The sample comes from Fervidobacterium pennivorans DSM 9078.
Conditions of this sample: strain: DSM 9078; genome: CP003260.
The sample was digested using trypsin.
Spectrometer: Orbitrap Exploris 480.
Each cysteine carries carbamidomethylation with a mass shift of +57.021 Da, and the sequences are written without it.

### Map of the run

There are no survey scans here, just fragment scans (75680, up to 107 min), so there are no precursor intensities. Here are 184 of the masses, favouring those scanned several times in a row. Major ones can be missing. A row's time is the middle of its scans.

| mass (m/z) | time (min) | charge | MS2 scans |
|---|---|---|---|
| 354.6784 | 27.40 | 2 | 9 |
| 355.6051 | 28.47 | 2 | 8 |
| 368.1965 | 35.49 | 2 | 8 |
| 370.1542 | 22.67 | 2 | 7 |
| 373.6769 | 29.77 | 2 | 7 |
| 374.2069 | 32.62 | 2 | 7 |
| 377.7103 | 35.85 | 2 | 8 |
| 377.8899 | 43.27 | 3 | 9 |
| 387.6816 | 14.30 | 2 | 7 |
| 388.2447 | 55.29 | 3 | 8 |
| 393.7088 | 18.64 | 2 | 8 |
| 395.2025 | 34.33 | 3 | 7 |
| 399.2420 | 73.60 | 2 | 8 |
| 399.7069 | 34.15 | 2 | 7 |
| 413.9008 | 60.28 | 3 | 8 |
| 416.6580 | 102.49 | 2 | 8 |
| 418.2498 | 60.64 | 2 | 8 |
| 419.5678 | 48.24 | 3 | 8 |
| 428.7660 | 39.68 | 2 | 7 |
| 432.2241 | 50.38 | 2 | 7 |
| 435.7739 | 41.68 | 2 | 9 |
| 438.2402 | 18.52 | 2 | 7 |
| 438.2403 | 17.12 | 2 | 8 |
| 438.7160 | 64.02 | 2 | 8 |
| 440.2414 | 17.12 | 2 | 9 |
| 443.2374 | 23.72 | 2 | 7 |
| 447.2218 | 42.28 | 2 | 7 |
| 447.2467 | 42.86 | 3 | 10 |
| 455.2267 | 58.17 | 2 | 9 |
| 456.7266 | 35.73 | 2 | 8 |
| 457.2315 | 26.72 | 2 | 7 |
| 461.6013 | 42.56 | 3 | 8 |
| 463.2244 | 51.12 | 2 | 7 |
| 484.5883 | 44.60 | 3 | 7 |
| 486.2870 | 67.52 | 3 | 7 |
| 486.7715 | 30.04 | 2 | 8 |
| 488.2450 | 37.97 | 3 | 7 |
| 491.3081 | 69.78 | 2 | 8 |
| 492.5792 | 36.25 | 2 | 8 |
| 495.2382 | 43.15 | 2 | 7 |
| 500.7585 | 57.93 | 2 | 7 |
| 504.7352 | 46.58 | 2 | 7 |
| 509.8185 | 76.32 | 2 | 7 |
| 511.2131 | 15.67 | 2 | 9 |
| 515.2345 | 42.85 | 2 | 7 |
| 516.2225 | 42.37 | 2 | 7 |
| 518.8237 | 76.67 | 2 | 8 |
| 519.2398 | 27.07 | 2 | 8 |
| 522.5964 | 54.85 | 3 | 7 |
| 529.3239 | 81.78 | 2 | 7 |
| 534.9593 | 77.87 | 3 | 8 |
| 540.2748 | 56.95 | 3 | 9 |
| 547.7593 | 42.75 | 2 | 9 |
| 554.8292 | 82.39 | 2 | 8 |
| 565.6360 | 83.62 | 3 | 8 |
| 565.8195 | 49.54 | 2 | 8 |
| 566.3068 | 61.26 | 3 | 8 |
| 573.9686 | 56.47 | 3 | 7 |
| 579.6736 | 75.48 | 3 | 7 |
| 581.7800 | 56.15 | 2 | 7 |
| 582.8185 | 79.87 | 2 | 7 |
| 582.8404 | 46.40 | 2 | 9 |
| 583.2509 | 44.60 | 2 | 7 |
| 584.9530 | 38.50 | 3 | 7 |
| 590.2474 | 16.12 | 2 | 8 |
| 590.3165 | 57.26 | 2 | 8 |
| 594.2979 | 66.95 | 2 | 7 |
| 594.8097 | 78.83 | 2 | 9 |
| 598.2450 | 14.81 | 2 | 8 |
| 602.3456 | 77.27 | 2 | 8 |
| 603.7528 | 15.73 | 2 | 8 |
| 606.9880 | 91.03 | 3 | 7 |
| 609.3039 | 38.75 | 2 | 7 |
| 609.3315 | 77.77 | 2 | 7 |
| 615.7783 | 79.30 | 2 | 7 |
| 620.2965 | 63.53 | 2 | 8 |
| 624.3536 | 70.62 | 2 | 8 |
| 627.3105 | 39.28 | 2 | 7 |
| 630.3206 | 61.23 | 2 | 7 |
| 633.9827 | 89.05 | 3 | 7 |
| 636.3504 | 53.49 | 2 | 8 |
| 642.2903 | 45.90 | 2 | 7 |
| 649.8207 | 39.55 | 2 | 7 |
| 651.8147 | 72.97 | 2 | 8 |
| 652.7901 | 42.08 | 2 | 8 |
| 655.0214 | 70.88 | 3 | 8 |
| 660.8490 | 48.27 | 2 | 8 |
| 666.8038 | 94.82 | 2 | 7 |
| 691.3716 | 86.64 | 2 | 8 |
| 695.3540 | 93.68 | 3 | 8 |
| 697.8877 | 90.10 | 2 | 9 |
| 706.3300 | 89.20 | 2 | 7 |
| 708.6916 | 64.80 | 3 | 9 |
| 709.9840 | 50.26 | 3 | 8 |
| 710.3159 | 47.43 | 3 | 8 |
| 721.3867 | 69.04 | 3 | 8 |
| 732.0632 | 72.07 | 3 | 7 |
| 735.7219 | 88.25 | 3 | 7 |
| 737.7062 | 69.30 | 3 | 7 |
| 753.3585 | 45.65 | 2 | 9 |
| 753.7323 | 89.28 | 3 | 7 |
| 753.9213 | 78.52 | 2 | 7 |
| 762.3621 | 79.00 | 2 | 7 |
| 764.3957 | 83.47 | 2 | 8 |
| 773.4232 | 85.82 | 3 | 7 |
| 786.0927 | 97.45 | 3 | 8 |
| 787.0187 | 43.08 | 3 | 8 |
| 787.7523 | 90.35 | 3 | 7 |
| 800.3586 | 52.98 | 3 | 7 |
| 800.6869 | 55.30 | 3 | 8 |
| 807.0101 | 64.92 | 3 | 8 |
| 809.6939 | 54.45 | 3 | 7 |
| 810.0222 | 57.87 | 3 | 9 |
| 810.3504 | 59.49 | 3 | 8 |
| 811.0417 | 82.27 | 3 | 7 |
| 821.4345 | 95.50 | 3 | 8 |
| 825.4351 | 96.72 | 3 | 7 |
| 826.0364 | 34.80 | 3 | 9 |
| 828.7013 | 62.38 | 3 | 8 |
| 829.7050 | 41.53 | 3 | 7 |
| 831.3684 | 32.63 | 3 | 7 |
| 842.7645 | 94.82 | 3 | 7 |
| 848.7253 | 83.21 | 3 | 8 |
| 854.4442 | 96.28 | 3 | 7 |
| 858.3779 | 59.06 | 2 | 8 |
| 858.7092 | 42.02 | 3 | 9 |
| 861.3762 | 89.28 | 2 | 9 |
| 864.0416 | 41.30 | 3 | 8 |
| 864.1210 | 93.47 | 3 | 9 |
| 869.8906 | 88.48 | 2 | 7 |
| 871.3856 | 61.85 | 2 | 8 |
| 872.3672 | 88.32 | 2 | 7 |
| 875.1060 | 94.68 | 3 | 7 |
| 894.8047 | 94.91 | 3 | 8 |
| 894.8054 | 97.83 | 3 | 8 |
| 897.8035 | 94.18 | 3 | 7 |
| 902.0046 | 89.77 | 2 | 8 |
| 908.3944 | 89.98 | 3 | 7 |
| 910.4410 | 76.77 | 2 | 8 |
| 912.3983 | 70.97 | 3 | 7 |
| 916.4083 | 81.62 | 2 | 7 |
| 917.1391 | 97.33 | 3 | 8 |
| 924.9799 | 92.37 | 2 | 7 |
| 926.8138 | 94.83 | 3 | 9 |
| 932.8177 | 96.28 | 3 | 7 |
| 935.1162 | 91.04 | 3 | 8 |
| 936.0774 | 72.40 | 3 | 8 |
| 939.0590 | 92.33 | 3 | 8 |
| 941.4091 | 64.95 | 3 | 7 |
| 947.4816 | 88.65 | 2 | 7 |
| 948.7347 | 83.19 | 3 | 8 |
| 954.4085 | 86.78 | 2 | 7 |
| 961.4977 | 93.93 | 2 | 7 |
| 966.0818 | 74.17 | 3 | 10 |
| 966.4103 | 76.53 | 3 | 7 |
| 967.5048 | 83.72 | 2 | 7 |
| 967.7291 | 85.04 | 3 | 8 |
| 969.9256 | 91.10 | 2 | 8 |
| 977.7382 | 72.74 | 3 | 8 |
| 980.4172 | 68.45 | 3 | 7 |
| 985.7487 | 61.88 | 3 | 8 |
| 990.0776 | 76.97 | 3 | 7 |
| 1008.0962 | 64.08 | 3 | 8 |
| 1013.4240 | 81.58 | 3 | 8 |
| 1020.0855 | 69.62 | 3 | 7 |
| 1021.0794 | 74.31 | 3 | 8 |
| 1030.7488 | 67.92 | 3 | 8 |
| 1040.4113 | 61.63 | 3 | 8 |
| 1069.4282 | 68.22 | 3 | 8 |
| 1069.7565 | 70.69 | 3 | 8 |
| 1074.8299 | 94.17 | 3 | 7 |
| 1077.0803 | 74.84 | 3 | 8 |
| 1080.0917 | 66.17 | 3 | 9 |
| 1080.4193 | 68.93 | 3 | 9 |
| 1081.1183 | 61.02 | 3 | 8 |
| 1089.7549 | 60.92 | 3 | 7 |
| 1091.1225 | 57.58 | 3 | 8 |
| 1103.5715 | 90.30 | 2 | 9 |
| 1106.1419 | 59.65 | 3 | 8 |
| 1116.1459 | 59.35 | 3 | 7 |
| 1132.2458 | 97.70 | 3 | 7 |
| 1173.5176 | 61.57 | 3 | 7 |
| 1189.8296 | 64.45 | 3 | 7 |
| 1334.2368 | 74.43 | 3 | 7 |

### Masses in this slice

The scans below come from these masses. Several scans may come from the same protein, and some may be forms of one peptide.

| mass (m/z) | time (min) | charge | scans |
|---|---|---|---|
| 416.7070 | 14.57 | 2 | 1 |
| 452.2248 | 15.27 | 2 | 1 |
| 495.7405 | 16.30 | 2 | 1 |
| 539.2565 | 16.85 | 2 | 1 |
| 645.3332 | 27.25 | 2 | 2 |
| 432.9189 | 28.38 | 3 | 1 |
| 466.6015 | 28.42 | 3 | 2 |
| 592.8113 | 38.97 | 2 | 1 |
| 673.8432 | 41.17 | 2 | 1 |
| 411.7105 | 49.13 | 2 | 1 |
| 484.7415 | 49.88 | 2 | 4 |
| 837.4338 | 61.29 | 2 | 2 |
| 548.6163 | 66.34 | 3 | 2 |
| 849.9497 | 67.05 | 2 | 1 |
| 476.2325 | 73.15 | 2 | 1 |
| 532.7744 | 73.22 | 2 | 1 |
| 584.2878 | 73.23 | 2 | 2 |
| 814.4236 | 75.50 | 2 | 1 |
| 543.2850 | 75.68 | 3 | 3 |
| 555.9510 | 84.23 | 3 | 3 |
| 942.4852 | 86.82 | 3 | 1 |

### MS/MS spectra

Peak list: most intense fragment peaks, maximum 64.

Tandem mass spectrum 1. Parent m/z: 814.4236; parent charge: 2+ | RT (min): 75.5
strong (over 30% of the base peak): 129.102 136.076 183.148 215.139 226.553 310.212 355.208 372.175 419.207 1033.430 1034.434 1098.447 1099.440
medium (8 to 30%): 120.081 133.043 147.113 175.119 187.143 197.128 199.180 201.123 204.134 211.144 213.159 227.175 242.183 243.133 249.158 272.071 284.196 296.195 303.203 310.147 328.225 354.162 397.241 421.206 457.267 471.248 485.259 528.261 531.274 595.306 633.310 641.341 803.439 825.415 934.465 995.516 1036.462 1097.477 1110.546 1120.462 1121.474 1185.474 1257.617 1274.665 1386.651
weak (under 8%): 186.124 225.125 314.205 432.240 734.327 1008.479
Sequences that fit:
* KLEFDAVMVYEVGK (near certain)
Protein: L-glutamate gamma-semialdehyde dehydrogenase (Ferpe_1995, H9UEV0)
Assignments:
  147.11 y1
  204.13 y2
  303.20 y3
  432.24 y4
  595.31 y5
  825.42 y7
  995.52 y9
  1110.55 y10
  1257.62 y11
  1386.65 y12
  242.18 b2
  803.44 b7
  934.47 b8
  129.10 y1-H2O
  186.12 y2-H2O
  120.08 immonium F
  136.08 immonium Y

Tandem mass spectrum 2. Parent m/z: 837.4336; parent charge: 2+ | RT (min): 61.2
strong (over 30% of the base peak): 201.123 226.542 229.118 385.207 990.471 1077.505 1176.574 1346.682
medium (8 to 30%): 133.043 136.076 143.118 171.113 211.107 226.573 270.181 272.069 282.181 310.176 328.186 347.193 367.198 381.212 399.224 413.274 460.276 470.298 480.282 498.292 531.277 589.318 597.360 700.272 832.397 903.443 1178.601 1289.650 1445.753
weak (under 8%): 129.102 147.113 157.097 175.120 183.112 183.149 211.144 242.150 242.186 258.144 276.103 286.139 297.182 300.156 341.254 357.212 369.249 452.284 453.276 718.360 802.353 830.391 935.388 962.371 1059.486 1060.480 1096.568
Sequences that fit:
* EVVGIVSSANEELAEK (near certain)
Protein: L-glutamate gamma-semialdehyde dehydrogenase (Ferpe_1995, H9UEV0)
Assignments:
  147.11 y1
  347.19 y3
  460.28 y4
  589.32 y5
  718.36 y6
  832.40 y7
  903.44 y8
  990.47 y9
  1077.51 y10
  1176.57 y11
  1289.65 y12
  1346.68 y13
  1445.75 y14
  229.12 b2
  328.19 b3
  385.21 b4
  498.29 b5
  597.36 b6
  129.10 y1-H2O
  258.14 y2-H2O
  1059.49 y10-H2O
  1060.48 y10-NH3
  211.11 b2-H2O
  310.18 b3-H2O
  367.20 b4-H2O
  480.28 b5-H2O
  201.12 a2
  357.21 a4
  470.30 a5
  143.12 internal GI-CO
  157.10 internal VG
  171.11 internal GI
  270.18 internal VGI
  369.25 internal VVGI

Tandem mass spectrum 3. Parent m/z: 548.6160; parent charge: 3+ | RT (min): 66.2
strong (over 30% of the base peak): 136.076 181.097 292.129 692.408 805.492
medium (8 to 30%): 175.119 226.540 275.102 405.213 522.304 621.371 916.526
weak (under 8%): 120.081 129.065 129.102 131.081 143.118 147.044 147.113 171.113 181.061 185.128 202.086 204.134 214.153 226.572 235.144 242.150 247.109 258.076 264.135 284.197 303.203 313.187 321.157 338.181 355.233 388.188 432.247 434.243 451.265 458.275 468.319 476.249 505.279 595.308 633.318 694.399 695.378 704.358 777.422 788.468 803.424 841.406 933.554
Compared with scan 1, this peptide measures about 15.99 Da heavier. Recurring here: that scan's b7, y1, y2, y3, y4 and y5. Moved by the same mass: that scan's y7 to 841.41.
Sequences that fit:
* KLEFDAVM(ox)VYEVGK (near certain)
Protein: L-glutamate gamma-semialdehyde dehydrogenase (Ferpe_1995, H9UEV0)
Assignments:
  147.11 y1
  204.13 y2
  303.20 y3
  432.25 y4
  595.31 y5
  841.41 y7
  633.32 b5
  704.36 b6
  803.42 b7
  129.10 y1-H2O
  120.08 immonium F
  136.08 immonium Y
Probable co-eluting peptide: YQLAVALYR, 2+, precursor 548.81. Ions: y1 175.12, b2 292.13, y2 338.18, b3 405.21, y3 451.27, b4 476.25, y4 522.30, y5 621.37, y6 692.41, y7 805.49, y8 933.55

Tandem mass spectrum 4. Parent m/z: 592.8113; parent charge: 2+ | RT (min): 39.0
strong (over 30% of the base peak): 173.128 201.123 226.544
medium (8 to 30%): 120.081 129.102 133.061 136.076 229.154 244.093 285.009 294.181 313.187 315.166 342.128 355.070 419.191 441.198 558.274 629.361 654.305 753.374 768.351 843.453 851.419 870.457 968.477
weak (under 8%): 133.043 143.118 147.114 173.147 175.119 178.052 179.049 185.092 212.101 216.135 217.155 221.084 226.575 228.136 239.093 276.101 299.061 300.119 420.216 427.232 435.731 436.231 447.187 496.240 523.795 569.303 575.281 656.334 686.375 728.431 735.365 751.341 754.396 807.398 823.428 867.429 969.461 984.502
Sequences that fit:
* SINPSKPDEVV (near certain)
Protein: L-glutamate gamma-semialdehyde dehydrogenase (Ferpe_1995, H9UEV0)
Assignments:
  217.16 y2
  558.27 y5
  686.38 y6
  870.46 y8
  435.73 y8^2
  984.50 y9
  201.12 b2
  315.17 b3
  420.22 b8^2
  968.48 b9
  173.13 a2
  313.19 internal PSK
  342.13 internal PDE
  427.23 internal NPSK
  441.20 internal PDEV
  654.31 internal PSKPDE

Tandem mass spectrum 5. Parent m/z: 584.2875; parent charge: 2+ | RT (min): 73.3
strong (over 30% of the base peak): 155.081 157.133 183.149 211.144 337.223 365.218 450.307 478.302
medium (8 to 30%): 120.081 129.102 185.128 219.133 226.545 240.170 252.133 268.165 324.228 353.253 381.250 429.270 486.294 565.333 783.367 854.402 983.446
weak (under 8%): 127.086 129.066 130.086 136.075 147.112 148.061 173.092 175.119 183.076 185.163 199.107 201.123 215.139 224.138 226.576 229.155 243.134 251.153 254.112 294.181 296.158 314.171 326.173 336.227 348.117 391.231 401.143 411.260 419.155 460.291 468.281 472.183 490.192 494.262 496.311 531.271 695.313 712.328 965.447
Sequences that fit:
* ALEAAW(diox)EAFK (very likely)
Protein: L-glutamate gamma-semialdehyde dehydrogenase (Ferpe_1995, H9UEV0)
Assignments:
  147.11 y1
  294.18 y2
  365.22 y3
  494.26 y4
  712.33 y5
  783.37 y6
  854.40 y7
  983.45 y8
  185.13 b2
  314.17 b3
  129.10 y1-H2O
  130.09 y1-NH3
  296.16 b3-H2O
  157.13 a2
  401.14 internal AW(diox)E-H2O
  419.16 internal AW(diox)E
  490.19 internal EAAW(diox)
  120.08 immonium F

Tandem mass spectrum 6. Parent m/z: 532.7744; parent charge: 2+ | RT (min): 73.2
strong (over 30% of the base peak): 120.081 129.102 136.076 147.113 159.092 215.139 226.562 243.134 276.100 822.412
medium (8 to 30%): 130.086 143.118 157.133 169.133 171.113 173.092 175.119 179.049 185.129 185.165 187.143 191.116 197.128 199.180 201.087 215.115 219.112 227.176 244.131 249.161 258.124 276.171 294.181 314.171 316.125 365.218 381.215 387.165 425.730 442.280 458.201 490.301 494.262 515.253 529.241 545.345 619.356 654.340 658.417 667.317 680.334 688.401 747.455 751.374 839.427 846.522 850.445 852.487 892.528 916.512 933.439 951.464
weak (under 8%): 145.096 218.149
Against scan 5, the neutral mass is about 103.03 Da lighter. Recurring here: scan 5's y1, y2, y3 and y4. Shifted by that mass: that scan's y6 to 680.33 (y5 here), y7 to 751.37 (y6 here).
Sequences that fit:
* LEAAWEAFK (near certain)
Protein: L-glutamate gamma-semialdehyde dehydrogenase (Ferpe_1995, H9UEV0)
Assignments:
  147.11 y1
  294.18 y2
  365.22 y3
  494.26 y4
  680.33 y5
  751.37 y6
  822.41 y7
  951.46 y8
  243.13 b2
  314.17 b3
  129.10 y1-H2O
  130.09 y1-NH3
  276.17 y2-H2O
  933.44 y8-H2O
  215.14 a2
  387.17 internal AWE
  458.20 internal EAAW
  120.08 immonium F
  159.09 immonium W

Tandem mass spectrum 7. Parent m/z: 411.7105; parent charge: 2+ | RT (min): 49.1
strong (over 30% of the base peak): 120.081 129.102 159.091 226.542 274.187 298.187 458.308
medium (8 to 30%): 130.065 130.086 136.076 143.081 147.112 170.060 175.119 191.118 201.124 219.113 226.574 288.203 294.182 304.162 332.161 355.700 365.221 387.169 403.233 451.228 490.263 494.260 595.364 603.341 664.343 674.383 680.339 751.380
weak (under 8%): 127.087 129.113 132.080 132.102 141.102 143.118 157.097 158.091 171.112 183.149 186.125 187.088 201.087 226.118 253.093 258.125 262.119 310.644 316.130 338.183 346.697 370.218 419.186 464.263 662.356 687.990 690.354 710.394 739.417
Compared with scan 6, the neutral mass is about 242.13 Da lighter. Shared peaks include that scan's y1, y2, y3, y4, y5 and y6.
Sequences that fit:
* AAWEAFK (near certain)
Protein: L-glutamate gamma-semialdehyde dehydrogenase (Ferpe_1995, H9UEV0)
Assignments:
  147.11 y1
  294.18 y2
  365.22 y3
  494.26 y4
  680.34 y5
  751.38 y6
  143.08 b2
  129.10 y1-H2O
  130.09 y1-NH3
  332.16 y5-NH3^2
  387.17 internal AWE
  120.08 immonium F
  159.09 immonium W

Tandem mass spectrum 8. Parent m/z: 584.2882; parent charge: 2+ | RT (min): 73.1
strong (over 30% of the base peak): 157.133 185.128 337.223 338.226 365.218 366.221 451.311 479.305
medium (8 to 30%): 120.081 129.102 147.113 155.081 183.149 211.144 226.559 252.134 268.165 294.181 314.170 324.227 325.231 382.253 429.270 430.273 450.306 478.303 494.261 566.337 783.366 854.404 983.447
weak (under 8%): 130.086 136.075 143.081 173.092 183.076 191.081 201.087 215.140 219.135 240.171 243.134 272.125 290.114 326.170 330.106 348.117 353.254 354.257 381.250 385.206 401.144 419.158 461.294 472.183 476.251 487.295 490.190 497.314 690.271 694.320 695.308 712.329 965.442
The same precursor as scan 5 and at about the same time. Shared peaks include scan 5's y1, y2, y3, y4, y5, y6, y7 and y8.
Sequences that fit:
* ALEAAW(diox)EAFK (very likely)
Protein: L-glutamate gamma-semialdehyde dehydrogenase (Ferpe_1995, H9UEV0)
Assignments:
  147.11 y1
  294.18 y2
  365.22 y3
  494.26 y4
  712.33 y5
  783.37 y6
  854.40 y7
  983.45 y8
  185.13 b2
  314.17 b3
  385.21 b4
  129.10 y1-H2O
  130.09 y1-NH3
  476.25 y4-H2O
  694.32 y5-H2O
  695.31 y5-NH3
  965.44 y8-H2O
  157.13 a2
  272.13 internal EAA
  401.14 internal AW(diox)E-H2O
  419.16 internal AW(diox)E
  490.19 internal EAAW(diox)
  120.08 immonium F

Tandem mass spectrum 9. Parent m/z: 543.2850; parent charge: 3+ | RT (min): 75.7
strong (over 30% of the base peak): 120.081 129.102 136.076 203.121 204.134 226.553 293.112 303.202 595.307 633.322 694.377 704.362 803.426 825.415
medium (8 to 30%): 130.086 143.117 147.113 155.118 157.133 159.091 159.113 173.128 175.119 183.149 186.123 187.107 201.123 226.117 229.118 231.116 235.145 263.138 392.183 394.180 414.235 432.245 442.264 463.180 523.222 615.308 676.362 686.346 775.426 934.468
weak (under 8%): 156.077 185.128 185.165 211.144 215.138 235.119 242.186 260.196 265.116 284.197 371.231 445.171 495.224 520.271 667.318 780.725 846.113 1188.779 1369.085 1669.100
The same neutral mass as scan 1, in a different charge state and at about the same time. Shared peaks include scan 1's b7, b8, y1, y2, y3, y4, y5 and y7.
Sequences that fit:
* KLEFDAVMVYEVGK (near certain)
Protein: L-glutamate gamma-semialdehyde dehydrogenase (Ferpe_1995, H9UEV0)
Assignments:
  147.11 y1
  204.13 y2
  303.20 y3
  432.25 y4
  595.31 y5
  694.38 y6
  825.42 y7
  242.19 b2
  371.23 b3
  633.32 b5
  704.36 b6
  803.43 b7
  934.47 b8
  129.10 y1-H2O
  130.09 y1-NH3
  186.12 y2-H2O
  187.11 y2-NH3
  414.24 y4-H2O
  676.36 y6-H2O
  615.31 b5-H2O
  686.35 b6-H2O
  201.12 internal EV-CO
  203.12 internal VM-CO
  229.12 internal EV
  231.12 internal VM
  235.15 internal VY-CO
  263.14 internal VY
  265.12 internal YE-CO
  293.11 internal YE
  392.18 internal VYE
  394.18 internal MVY
  463.18 internal EFDA
  523.22 internal MVYE
  120.08 immonium F
  136.08 immonium Y

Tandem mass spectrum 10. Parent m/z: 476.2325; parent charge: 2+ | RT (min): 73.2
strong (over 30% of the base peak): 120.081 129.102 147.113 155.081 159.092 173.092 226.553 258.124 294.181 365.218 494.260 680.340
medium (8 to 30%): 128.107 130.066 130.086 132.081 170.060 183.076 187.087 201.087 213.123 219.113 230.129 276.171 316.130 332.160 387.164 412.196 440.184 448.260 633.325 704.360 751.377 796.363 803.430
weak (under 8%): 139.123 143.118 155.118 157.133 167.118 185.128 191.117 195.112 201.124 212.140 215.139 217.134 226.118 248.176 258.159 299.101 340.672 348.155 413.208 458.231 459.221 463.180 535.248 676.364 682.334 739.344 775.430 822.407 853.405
Relative to scan 6, the neutral mass is about 113.08 Da lighter. The peaks in common include that scan's y1, y2, y3, y4, y5, y6 and y7. Shifted by that mass: scan 6's b3 to 201.09 (b2 here).
Sequences that fit:
* EAAWEAFK (near certain)
Protein: L-glutamate gamma-semialdehyde dehydrogenase (Ferpe_1995, H9UEV0)
Assignments:
  147.11 y1
  294.18 y2
  365.22 y3
  494.26 y4
  680.34 y5
  340.67 y5^2
  751.38 y6
  822.41 y7
  201.09 b2
  129.10 y1-H2O
  130.09 y1-NH3
  276.17 y2-H2O
  332.16 y5-NH3^2
  183.08 b2-H2O
  173.09 a2
  191.12 internal AF-CO
  219.11 internal AF
  230.13 internal AW-CO
  258.12 internal AW
  316.13 internal WE
  348.16 internal EAF
  387.16 internal AWE
  120.08 immonium F
  159.09 immonium W

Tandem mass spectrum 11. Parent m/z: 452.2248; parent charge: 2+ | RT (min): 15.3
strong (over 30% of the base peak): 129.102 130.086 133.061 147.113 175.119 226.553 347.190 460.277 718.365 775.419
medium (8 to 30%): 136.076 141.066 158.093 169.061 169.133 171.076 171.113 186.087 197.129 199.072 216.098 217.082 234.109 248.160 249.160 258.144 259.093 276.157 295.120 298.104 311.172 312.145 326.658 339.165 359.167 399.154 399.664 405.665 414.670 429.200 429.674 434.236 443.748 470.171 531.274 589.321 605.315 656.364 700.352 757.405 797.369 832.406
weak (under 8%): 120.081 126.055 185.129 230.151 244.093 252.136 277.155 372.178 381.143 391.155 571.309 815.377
Compared with scan 2, this peptide measures about 770.42 Da lighter. Shared peaks include scan 2's y1, y3, y4, y5, y6 and y7.
Sequences that fit:
* ANEELAEK (near certain)
Protein: L-glutamate gamma-semialdehyde dehydrogenase (Ferpe_1995, H9UEV0)
Assignments:
  147.11 y1
  276.16 y2
  347.19 y3
  460.28 y4
  589.32 y5
  718.37 y6
  832.41 y7
  186.09 b2
  129.10 y1-H2O
  130.09 y1-NH3
  258.14 y2-H2O
  571.31 y5-H2O
  700.35 y6-H2O
  815.38 y7-NH3
  169.06 b2-NH3
  298.10 b3-NH3
  158.09 a2
  372.18 internal EEL

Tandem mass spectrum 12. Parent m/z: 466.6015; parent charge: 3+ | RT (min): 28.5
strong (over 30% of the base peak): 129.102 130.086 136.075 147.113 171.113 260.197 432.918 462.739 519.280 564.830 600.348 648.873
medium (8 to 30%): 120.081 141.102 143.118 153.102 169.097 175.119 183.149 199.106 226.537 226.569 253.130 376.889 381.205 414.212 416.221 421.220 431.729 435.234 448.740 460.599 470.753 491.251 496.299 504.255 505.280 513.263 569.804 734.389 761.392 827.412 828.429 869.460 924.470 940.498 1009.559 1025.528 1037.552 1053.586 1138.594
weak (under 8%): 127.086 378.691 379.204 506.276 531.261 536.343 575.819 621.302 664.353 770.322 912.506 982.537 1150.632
Sequences that fit:
* TPAHVRAEYLLK (near certain)
Protein: L-glutamate gamma-semialdehyde dehydrogenase (Ferpe_1995, H9UEV0)
Assignments:
  147.11 y1
  260.20 y2
  536.34 y4
  496.30 y8^2
  564.83 y9^2
  376.89 y9^3
  600.35 y10^2
  648.87 y11^2
  432.92 y11^3
  199.11 b2
  506.28 b5
  431.73 b8^2
  513.26 b9^2
  1138.59 b10
  569.80 b10^2
  129.10 y1-H2O
  130.09 y1-NH3
  504.26 b9-H2O^2
  171.11 a2
  460.60 p-H2O^3
  141.10 internal PA-CO
  169.10 internal PA
  519.28 internal EYLL
  136.08 immonium Y

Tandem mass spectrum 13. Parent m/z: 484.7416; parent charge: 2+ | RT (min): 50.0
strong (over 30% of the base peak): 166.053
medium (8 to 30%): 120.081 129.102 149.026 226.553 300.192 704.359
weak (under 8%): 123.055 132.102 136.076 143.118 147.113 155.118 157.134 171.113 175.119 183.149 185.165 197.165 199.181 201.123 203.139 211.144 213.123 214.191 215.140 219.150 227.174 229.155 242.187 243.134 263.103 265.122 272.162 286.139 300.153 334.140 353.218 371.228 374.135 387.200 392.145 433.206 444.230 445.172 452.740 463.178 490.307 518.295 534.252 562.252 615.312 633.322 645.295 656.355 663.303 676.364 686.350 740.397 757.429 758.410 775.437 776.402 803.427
Against scan 3, the neutral mass is about 675.36 Da lighter. Recurring here: that scan's b5, b6 and b7. Moved by the same mass: scan 3's y7 to 166.05 (y1 here).
Sequences that fit:
* KLEFDAVM(ox) (near certain)
Protein: L-glutamate gamma-semialdehyde dehydrogenase (Ferpe_1995, H9UEV0)
Assignments:
  166.05 y1
  265.12 y2
  242.19 b2
  371.23 b3
  518.30 b4
  633.32 b5
  704.36 b6
  803.43 b7
  201.12 y2-CH4SO
  272.16 y3-CH4SO
  534.25 y5-CH4SO
  353.22 b3-H2O
  615.31 b5-H2O
  686.35 b6-H2O
  214.19 a2
  676.36 a6
  775.44 a7
  452.74 p-CH4SO^2
  143.12 internal AV-CO
  171.11 internal AV
  215.14 internal LE-CO
  243.13 internal LE
  263.10 internal FD
  286.14 internal DAV
  334.14 internal FDA
  374.14 internal EFD-H2O
  392.15 internal EFD
  433.21 internal FDAV
  463.18 internal EFDA
  120.08 immonium F

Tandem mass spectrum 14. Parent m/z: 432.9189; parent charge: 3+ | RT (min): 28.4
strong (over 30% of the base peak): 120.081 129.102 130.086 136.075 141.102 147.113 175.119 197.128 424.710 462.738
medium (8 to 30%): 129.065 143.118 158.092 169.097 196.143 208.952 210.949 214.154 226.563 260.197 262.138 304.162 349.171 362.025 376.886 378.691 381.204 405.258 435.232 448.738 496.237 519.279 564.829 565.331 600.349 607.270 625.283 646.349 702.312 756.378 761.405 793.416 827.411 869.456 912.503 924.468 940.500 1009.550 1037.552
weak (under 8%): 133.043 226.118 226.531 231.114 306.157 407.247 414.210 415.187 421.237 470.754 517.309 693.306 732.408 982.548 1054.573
Against scan 12, the neutral mass is about 101.05 Da lighter. The peaks in common include scan 12's y1, y2, y9^2, y9^3 and y10^2. Shifted by that mass, divided by the ion's charge: scan 12's b8^2 to 381.20 (b7^2 here), b9^2 to 462.74 (b8^2 here), b10 to 1037.55 (b9 here), b10^2 to 519.28 (b9^2 here).
Sequences that fit:
* PAHVRAEYLLK (near certain)
Protein: L-glutamate gamma-semialdehyde dehydrogenase (Ferpe_1995, H9UEV0)
Assignments:
  147.11 y1
  260.20 y2
  564.83 y9^2
  376.89 y9^3
  600.35 y10^2
  169.10 b2
  306.16 b3
  761.41 b7
  381.20 b7^2
  924.47 b8
  462.74 b8^2
  1037.55 b9
  519.28 b9^2
  129.10 y1-H2O
  130.09 y1-NH3
  141.10 a2
  1009.55 a9
  136.08 immonium Y
  565.33 y9^2+i

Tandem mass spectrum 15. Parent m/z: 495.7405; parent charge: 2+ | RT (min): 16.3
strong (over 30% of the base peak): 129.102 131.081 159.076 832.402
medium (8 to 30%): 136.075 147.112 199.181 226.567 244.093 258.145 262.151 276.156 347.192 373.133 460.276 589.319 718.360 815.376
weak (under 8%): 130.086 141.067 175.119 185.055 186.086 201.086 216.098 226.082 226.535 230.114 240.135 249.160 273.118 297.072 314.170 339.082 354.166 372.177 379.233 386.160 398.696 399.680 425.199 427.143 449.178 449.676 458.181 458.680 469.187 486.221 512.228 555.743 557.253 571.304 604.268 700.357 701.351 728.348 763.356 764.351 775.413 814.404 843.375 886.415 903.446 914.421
Relative to scan 11, this peptide measures about 87.03 Da heavier. Recurring here: that scan's y1, y2, y3, y4, y5, y6 and y7. Moved by the same mass: that scan's b2 to 273.12 (b3 here).
Sequences that fit:
* SANEELAEK (near certain)
Protein: L-glutamate gamma-semialdehyde dehydrogenase (Ferpe_1995, H9UEV0)
Assignments:
  147.11 y1
  276.16 y2
  347.19 y3
  460.28 y4
  589.32 y5
  718.36 y6
  832.40 y7
  903.45 y8
  159.08 b2
  273.12 b3
  129.10 y1-H2O
  130.09 y1-NH3
  258.15 y2-H2O
  571.30 y5-H2O
  700.36 y6-H2O
  815.38 y7-NH3
  886.42 y8-NH3
  141.07 b2-H2O
  131.08 a2
  186.09 internal AN
  201.09 internal AE
  216.10 internal NE-CO
  226.08 internal NE-H2O
  244.09 internal NE
  314.17 internal ELA
  354.17 internal EEL-H2O
  372.18 internal EEL
  373.13 internal NEE
  486.22 internal NEEL

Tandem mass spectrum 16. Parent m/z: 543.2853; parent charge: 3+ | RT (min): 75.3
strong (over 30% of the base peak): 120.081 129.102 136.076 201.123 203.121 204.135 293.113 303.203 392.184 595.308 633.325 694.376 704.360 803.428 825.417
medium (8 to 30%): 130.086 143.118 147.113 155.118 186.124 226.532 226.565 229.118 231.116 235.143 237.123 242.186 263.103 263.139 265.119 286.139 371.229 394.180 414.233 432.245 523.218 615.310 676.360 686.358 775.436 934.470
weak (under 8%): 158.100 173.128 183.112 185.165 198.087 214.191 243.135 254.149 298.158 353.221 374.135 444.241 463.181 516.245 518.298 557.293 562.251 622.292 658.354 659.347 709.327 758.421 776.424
Same precursor as scan 9 and at about the same time. Recurring here: that scan's b8, y1, y2, y3, y4, y5, y6 and y7.
Sequences that fit:
* KLEFDAVMVYEVGK (near certain)
Protein: L-glutamate gamma-semialdehyde dehydrogenase (Ferpe_1995, H9UEV0)
Assignments:
  147.11 y1
  204.14 y2
  303.20 y3
  432.25 y4
  595.31 y5
  298.16 y5^2
  694.38 y6
  825.42 y7
  242.19 b2
  371.23 b3
  518.30 b4
  633.33 b5
  704.36 b6
  803.43 b7
  934.47 b8
  129.10 y1-H2O
  130.09 y1-NH3
  186.12 y2-H2O
  414.23 y4-H2O
  676.36 y6-H2O
  353.22 b3-H2O
  615.31 b5-H2O
  214.19 a2
  775.44 a7
  201.12 internal EV-CO
  203.12 internal VM-CO
  229.12 internal EV
  231.12 internal VM
  235.14 internal VY-CO
  243.14 internal LE
  263.10 internal FD
  263.14 internal VY
  265.12 internal YE-CO
  286.14 internal DAV
  293.11 internal YE
  392.18 internal VYE
  394.18 internal MVY
  463.18 internal EFDA
  120.08 immonium F
  136.08 immonium Y

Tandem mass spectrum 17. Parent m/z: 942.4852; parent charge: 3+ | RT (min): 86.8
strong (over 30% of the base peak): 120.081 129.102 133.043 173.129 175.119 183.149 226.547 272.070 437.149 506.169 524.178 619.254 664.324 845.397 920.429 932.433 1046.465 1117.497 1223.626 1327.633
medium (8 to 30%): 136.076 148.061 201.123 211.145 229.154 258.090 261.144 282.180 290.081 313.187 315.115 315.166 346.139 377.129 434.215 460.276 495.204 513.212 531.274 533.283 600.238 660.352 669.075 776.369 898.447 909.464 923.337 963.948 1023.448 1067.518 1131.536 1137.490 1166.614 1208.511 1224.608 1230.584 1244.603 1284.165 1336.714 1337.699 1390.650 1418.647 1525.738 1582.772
Sequences that fit:
* SINPSKPDEVVGIVSSANEELAEKALE (very likely)
Protein: L-glutamate gamma-semialdehyde dehydrogenase (Ferpe_1995, H9UEV0)
Assignments:
  148.06 y1
  261.14 y2
  460.28 y4
  660.35 y6
  1390.65 y13
  201.12 b2
  315.17 b3
  1067.52 b10
  1166.61 b11
  1223.63 b12
  1336.71 b13
  173.13 a2

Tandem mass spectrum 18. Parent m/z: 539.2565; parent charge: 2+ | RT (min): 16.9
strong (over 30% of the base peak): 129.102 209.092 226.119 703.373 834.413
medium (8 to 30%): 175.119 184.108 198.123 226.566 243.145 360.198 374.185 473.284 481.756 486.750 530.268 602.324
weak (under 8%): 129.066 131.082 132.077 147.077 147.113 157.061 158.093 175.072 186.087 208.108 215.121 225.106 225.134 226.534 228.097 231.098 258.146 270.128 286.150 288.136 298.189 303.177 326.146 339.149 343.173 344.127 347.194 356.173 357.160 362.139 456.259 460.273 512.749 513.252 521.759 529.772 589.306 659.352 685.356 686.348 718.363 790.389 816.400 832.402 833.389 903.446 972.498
Compared with scan 15, this peptide measures about 87.03 Da heavier. Recurring here: scan 15's y1, y3, y4, y6, y7 and y8.
Sequences that fit:
* SSANEELAEK (very likely)
Protein: L-glutamate gamma-semialdehyde dehydrogenase (Ferpe_1995, H9UEV0)
Assignments:
  147.11 y1
  347.19 y3
  460.27 y4
  718.36 y6
  832.40 y7
  903.45 y8
  175.07 b2
  129.10 y1-H2O
  258.15 y2-H2O
  157.06 b2-H2O
  228.10 b3-H2O
  147.08 a2

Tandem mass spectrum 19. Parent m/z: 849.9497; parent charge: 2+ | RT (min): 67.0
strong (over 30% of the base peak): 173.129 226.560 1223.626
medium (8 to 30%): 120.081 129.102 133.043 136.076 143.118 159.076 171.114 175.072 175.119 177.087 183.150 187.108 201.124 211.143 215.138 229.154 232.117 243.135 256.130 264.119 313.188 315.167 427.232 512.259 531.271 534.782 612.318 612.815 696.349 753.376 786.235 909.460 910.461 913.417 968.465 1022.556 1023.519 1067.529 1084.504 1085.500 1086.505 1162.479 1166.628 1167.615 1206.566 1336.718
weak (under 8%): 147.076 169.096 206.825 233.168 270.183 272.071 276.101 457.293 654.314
Against scan 4, the neutral mass is about 514.28 Da heavier. Recurring here: scan 4's b2, b3 and b9.
Sequences that fit:
* SINPSKPDEVVGIVSSA (near certain)
Protein: L-glutamate gamma-semialdehyde dehydrogenase (Ferpe_1995, H9UEV0)
Assignments:
  177.09 y2
  264.12 y3
  201.12 b2
  315.17 b3
  968.47 b9
  1067.53 b10
  1223.63 b12
  612.32 b12^2
  1336.72 b13
  159.08 y2-H2O
  173.13 a2
  270.18 internal VGI
  313.19 internal PSK
  427.23 internal NPSK
  654.31 internal PSKPDE
  612.82 b12^2+i

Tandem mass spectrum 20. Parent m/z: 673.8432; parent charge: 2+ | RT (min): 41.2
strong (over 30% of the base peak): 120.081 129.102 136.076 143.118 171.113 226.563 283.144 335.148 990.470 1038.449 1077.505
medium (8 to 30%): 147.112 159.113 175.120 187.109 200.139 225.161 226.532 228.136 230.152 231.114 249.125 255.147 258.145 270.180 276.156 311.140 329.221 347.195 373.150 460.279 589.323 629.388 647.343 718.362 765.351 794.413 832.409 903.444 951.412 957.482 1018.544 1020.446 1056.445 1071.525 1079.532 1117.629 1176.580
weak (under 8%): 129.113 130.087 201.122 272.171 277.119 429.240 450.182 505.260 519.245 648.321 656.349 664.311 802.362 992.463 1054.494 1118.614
Relative to scan 18, this peptide measures about 269.17 Da heavier. Shared peaks include that scan's y1, y3, y4, y6, y7 and y8.
Sequences that fit:
* GIVSSANEELAEK (near certain)
Protein: L-glutamate gamma-semialdehyde dehydrogenase (Ferpe_1995, H9UEV0)
Assignments:
  147.11 y1
  276.16 y2
  347.20 y3
  460.28 y4
  589.32 y5
  718.36 y6
  832.41 y7
  903.44 y8
  990.47 y9
  1077.51 y10
  1176.58 y11
  171.11 b2
  270.18 b3
  1071.53 b11
  129.10 y1-H2O
  130.09 y1-NH3
  258.15 y2-H2O
  1054.49 b11-NH3
  143.12 a2

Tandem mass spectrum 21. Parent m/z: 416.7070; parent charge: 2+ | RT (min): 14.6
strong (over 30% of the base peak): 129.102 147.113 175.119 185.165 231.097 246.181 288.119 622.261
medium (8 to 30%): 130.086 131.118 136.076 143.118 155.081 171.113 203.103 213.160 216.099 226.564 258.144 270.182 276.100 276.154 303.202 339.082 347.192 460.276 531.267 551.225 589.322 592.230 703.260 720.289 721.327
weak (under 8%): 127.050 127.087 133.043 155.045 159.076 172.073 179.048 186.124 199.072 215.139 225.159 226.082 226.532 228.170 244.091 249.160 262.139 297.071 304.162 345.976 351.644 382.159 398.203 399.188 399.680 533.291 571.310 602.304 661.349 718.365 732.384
Against scan 11, the neutral mass is about 71.04 Da lighter. Recurring here: that scan's y1, y2, y3, y4, y5 and y6.
Sequences that fit:
* NEELAEK (near certain)
Protein: L-glutamate gamma-semialdehyde dehydrogenase (Ferpe_1995, H9UEV0)
Assignments:
  147.11 y1
  276.15 y2
  347.19 y3
  460.28 y4
  589.32 y5
  718.37 y6
  244.09 b2
  129.10 y1-H2O
  130.09 y1-NH3
  258.14 y2-H2O
  571.31 y5-H2O
  226.08 b2-H2O
  216.10 a2

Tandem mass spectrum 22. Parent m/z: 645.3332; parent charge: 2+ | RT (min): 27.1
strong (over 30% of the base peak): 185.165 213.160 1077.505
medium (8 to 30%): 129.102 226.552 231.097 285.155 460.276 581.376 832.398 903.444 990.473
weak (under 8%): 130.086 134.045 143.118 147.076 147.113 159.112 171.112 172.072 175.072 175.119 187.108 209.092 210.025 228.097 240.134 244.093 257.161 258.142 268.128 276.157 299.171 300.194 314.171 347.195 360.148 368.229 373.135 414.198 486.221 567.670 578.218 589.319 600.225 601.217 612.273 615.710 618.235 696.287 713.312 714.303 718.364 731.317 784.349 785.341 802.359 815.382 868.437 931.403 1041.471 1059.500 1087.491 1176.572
Against scan 20, this peptide measures about 57.02 Da lighter. Shared peaks include that scan's y4, y5, y6, y7, y8, y9, y10 and y11. Shifted by that mass: that scan's b3 to 213.16 (b2 here).
Sequences that fit:
* IVSSANEELAEK (near certain)
Protein: L-glutamate gamma-semialdehyde dehydrogenase (Ferpe_1995, H9UEV0)
Assignments:
  147.11 y1
  276.16 y2
  347.20 y3
  460.28 y4
  589.32 y5
  718.36 y6
  832.40 y7
  903.44 y8
  990.47 y9
  1077.51 y10
  1176.57 y11
  213.16 b2
  300.19 b3
  129.10 y1-H2O
  130.09 y1-NH3
  258.14 y2-H2O
  815.38 y7-NH3
  1059.50 y10-H2O
  185.17 a2
  147.08 internal SS-CO
  159.11 internal VS-CO
  175.07 internal SS
  187.11 internal VS
  244.09 internal NE
  314.17 internal ELA
  360.15 internal SSAN
  373.14 internal NEE
  486.22 internal NEEL

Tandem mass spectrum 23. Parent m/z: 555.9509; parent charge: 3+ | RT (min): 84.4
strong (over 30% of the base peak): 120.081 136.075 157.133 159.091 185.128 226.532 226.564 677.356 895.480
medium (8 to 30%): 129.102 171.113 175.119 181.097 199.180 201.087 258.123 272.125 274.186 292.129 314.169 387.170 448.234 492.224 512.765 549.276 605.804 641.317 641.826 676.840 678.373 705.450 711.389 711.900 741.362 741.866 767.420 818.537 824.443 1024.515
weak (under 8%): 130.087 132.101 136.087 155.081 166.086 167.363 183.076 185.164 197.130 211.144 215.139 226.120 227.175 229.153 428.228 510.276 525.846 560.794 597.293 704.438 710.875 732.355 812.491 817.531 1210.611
Relative to scan 8, the neutral mass is about 498.27 Da heavier. Shared peaks include scan 8's b2 and b3. Moved by the same mass: scan 8's y5 to 1210.61 (y9 here).
Sequences that fit:
* ALEAAWEAFKTWSR (near certain)
Protein: L-glutamate gamma-semialdehyde dehydrogenase (Ferpe_1995, H9UEV0)
Assignments:
  175.12 y1
  448.23 y3
  549.28 y4
  824.44 y6
  895.48 y7
  1024.52 y8
  512.77 y8^2
  1210.61 y9
  605.80 y9^2
  641.32 y10^2
  676.84 y11^2
  741.36 y12^2
  185.13 b2
  314.17 b3
  597.29 y9-NH3^2
  732.36 y12-H2O^2
  157.13 a2
  183.08 internal EA-H2O
  201.09 internal EA
  258.12 internal AW
  272.13 internal EAA
  120.08 immonium F
  159.09 immonium W
  741.87 y12^2+i

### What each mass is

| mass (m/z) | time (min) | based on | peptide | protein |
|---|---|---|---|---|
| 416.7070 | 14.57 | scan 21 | NEELAEK | L-glutamate gamma-semialdehyde dehydrogenase (H9UEV0) |
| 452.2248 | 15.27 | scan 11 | ANEELAEK | L-glutamate gamma-semialdehyde dehydrogenase (H9UEV0) |
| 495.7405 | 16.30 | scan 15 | SANEELAEK | L-glutamate gamma-semialdehyde dehydrogenase (H9UEV0) |
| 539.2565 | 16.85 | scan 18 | SSANEELAEK | L-glutamate gamma-semialdehyde dehydrogenase (H9UEV0) |
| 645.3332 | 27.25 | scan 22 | IVSSANEELAEK | L-glutamate gamma-semialdehyde dehydrogenase (H9UEV0) |
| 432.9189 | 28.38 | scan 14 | PAHVRAEYLLK | L-glutamate gamma-semialdehyde dehydrogenase (H9UEV0) |
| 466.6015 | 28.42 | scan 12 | TPAHVRAEYLLK | L-glutamate gamma-semialdehyde dehydrogenase (H9UEV0) |
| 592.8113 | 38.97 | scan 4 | SINPSKPDEVV | L-glutamate gamma-semialdehyde dehydrogenase (H9UEV0) |
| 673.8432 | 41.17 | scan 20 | GIVSSANEELAEK | L-glutamate gamma-semialdehyde dehydrogenase (H9UEV0) |
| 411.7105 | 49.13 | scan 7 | AAWEAFK | L-glutamate gamma-semialdehyde dehydrogenase (H9UEV0) |
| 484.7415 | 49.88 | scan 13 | KLEFDAVM(ox) | L-glutamate gamma-semialdehyde dehydrogenase (H9UEV0) |
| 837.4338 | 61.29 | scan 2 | EVVGIVSSANEELAEK | L-glutamate gamma-semialdehyde dehydrogenase (H9UEV0) |
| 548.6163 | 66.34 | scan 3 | KLEFDAVM(ox)VYEVGK | L-glutamate gamma-semialdehyde dehydrogenase (H9UEV0) |
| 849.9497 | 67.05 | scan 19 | SINPSKPDEVVGIVSSA | L-glutamate gamma-semialdehyde dehydrogenase (H9UEV0) |
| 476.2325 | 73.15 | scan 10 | EAAWEAFK | L-glutamate gamma-semialdehyde dehydrogenase (H9UEV0) |
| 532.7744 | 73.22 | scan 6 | LEAAWEAFK | L-glutamate gamma-semialdehyde dehydrogenase (H9UEV0) |
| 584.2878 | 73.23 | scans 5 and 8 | ALEAAW(diox)EAFK | L-glutamate gamma-semialdehyde dehydrogenase (H9UEV0) |
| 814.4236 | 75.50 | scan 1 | KLEFDAVMVYEVGK | L-glutamate gamma-semialdehyde dehydrogenase (H9UEV0) |
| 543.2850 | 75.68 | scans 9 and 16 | KLEFDAVMVYEVGK | L-glutamate gamma-semialdehyde dehydrogenase (H9UEV0) |
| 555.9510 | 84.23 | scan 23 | ALEAAWEAFKTWSR | L-glutamate gamma-semialdehyde dehydrogenase (H9UEV0) |
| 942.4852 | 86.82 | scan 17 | SINPSKPDEVVGIVSSANEELAEKALE | L-glutamate gamma-semialdehyde dehydrogenase (H9UEV0) |

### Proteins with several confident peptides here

- Scans 1, 2, 3, 4, 5, 6, 7, 8, 9, 10, 11, 12, 13, 14, 15, 16, 17, 18, 19, 20, 21, 22 and 23: 19 peptides of L-glutamate gamma-semialdehyde dehydrogenase (Ferpe_1995, H9UEV0). These scans cover residues 62-111 and 120-133 of its 524 residues.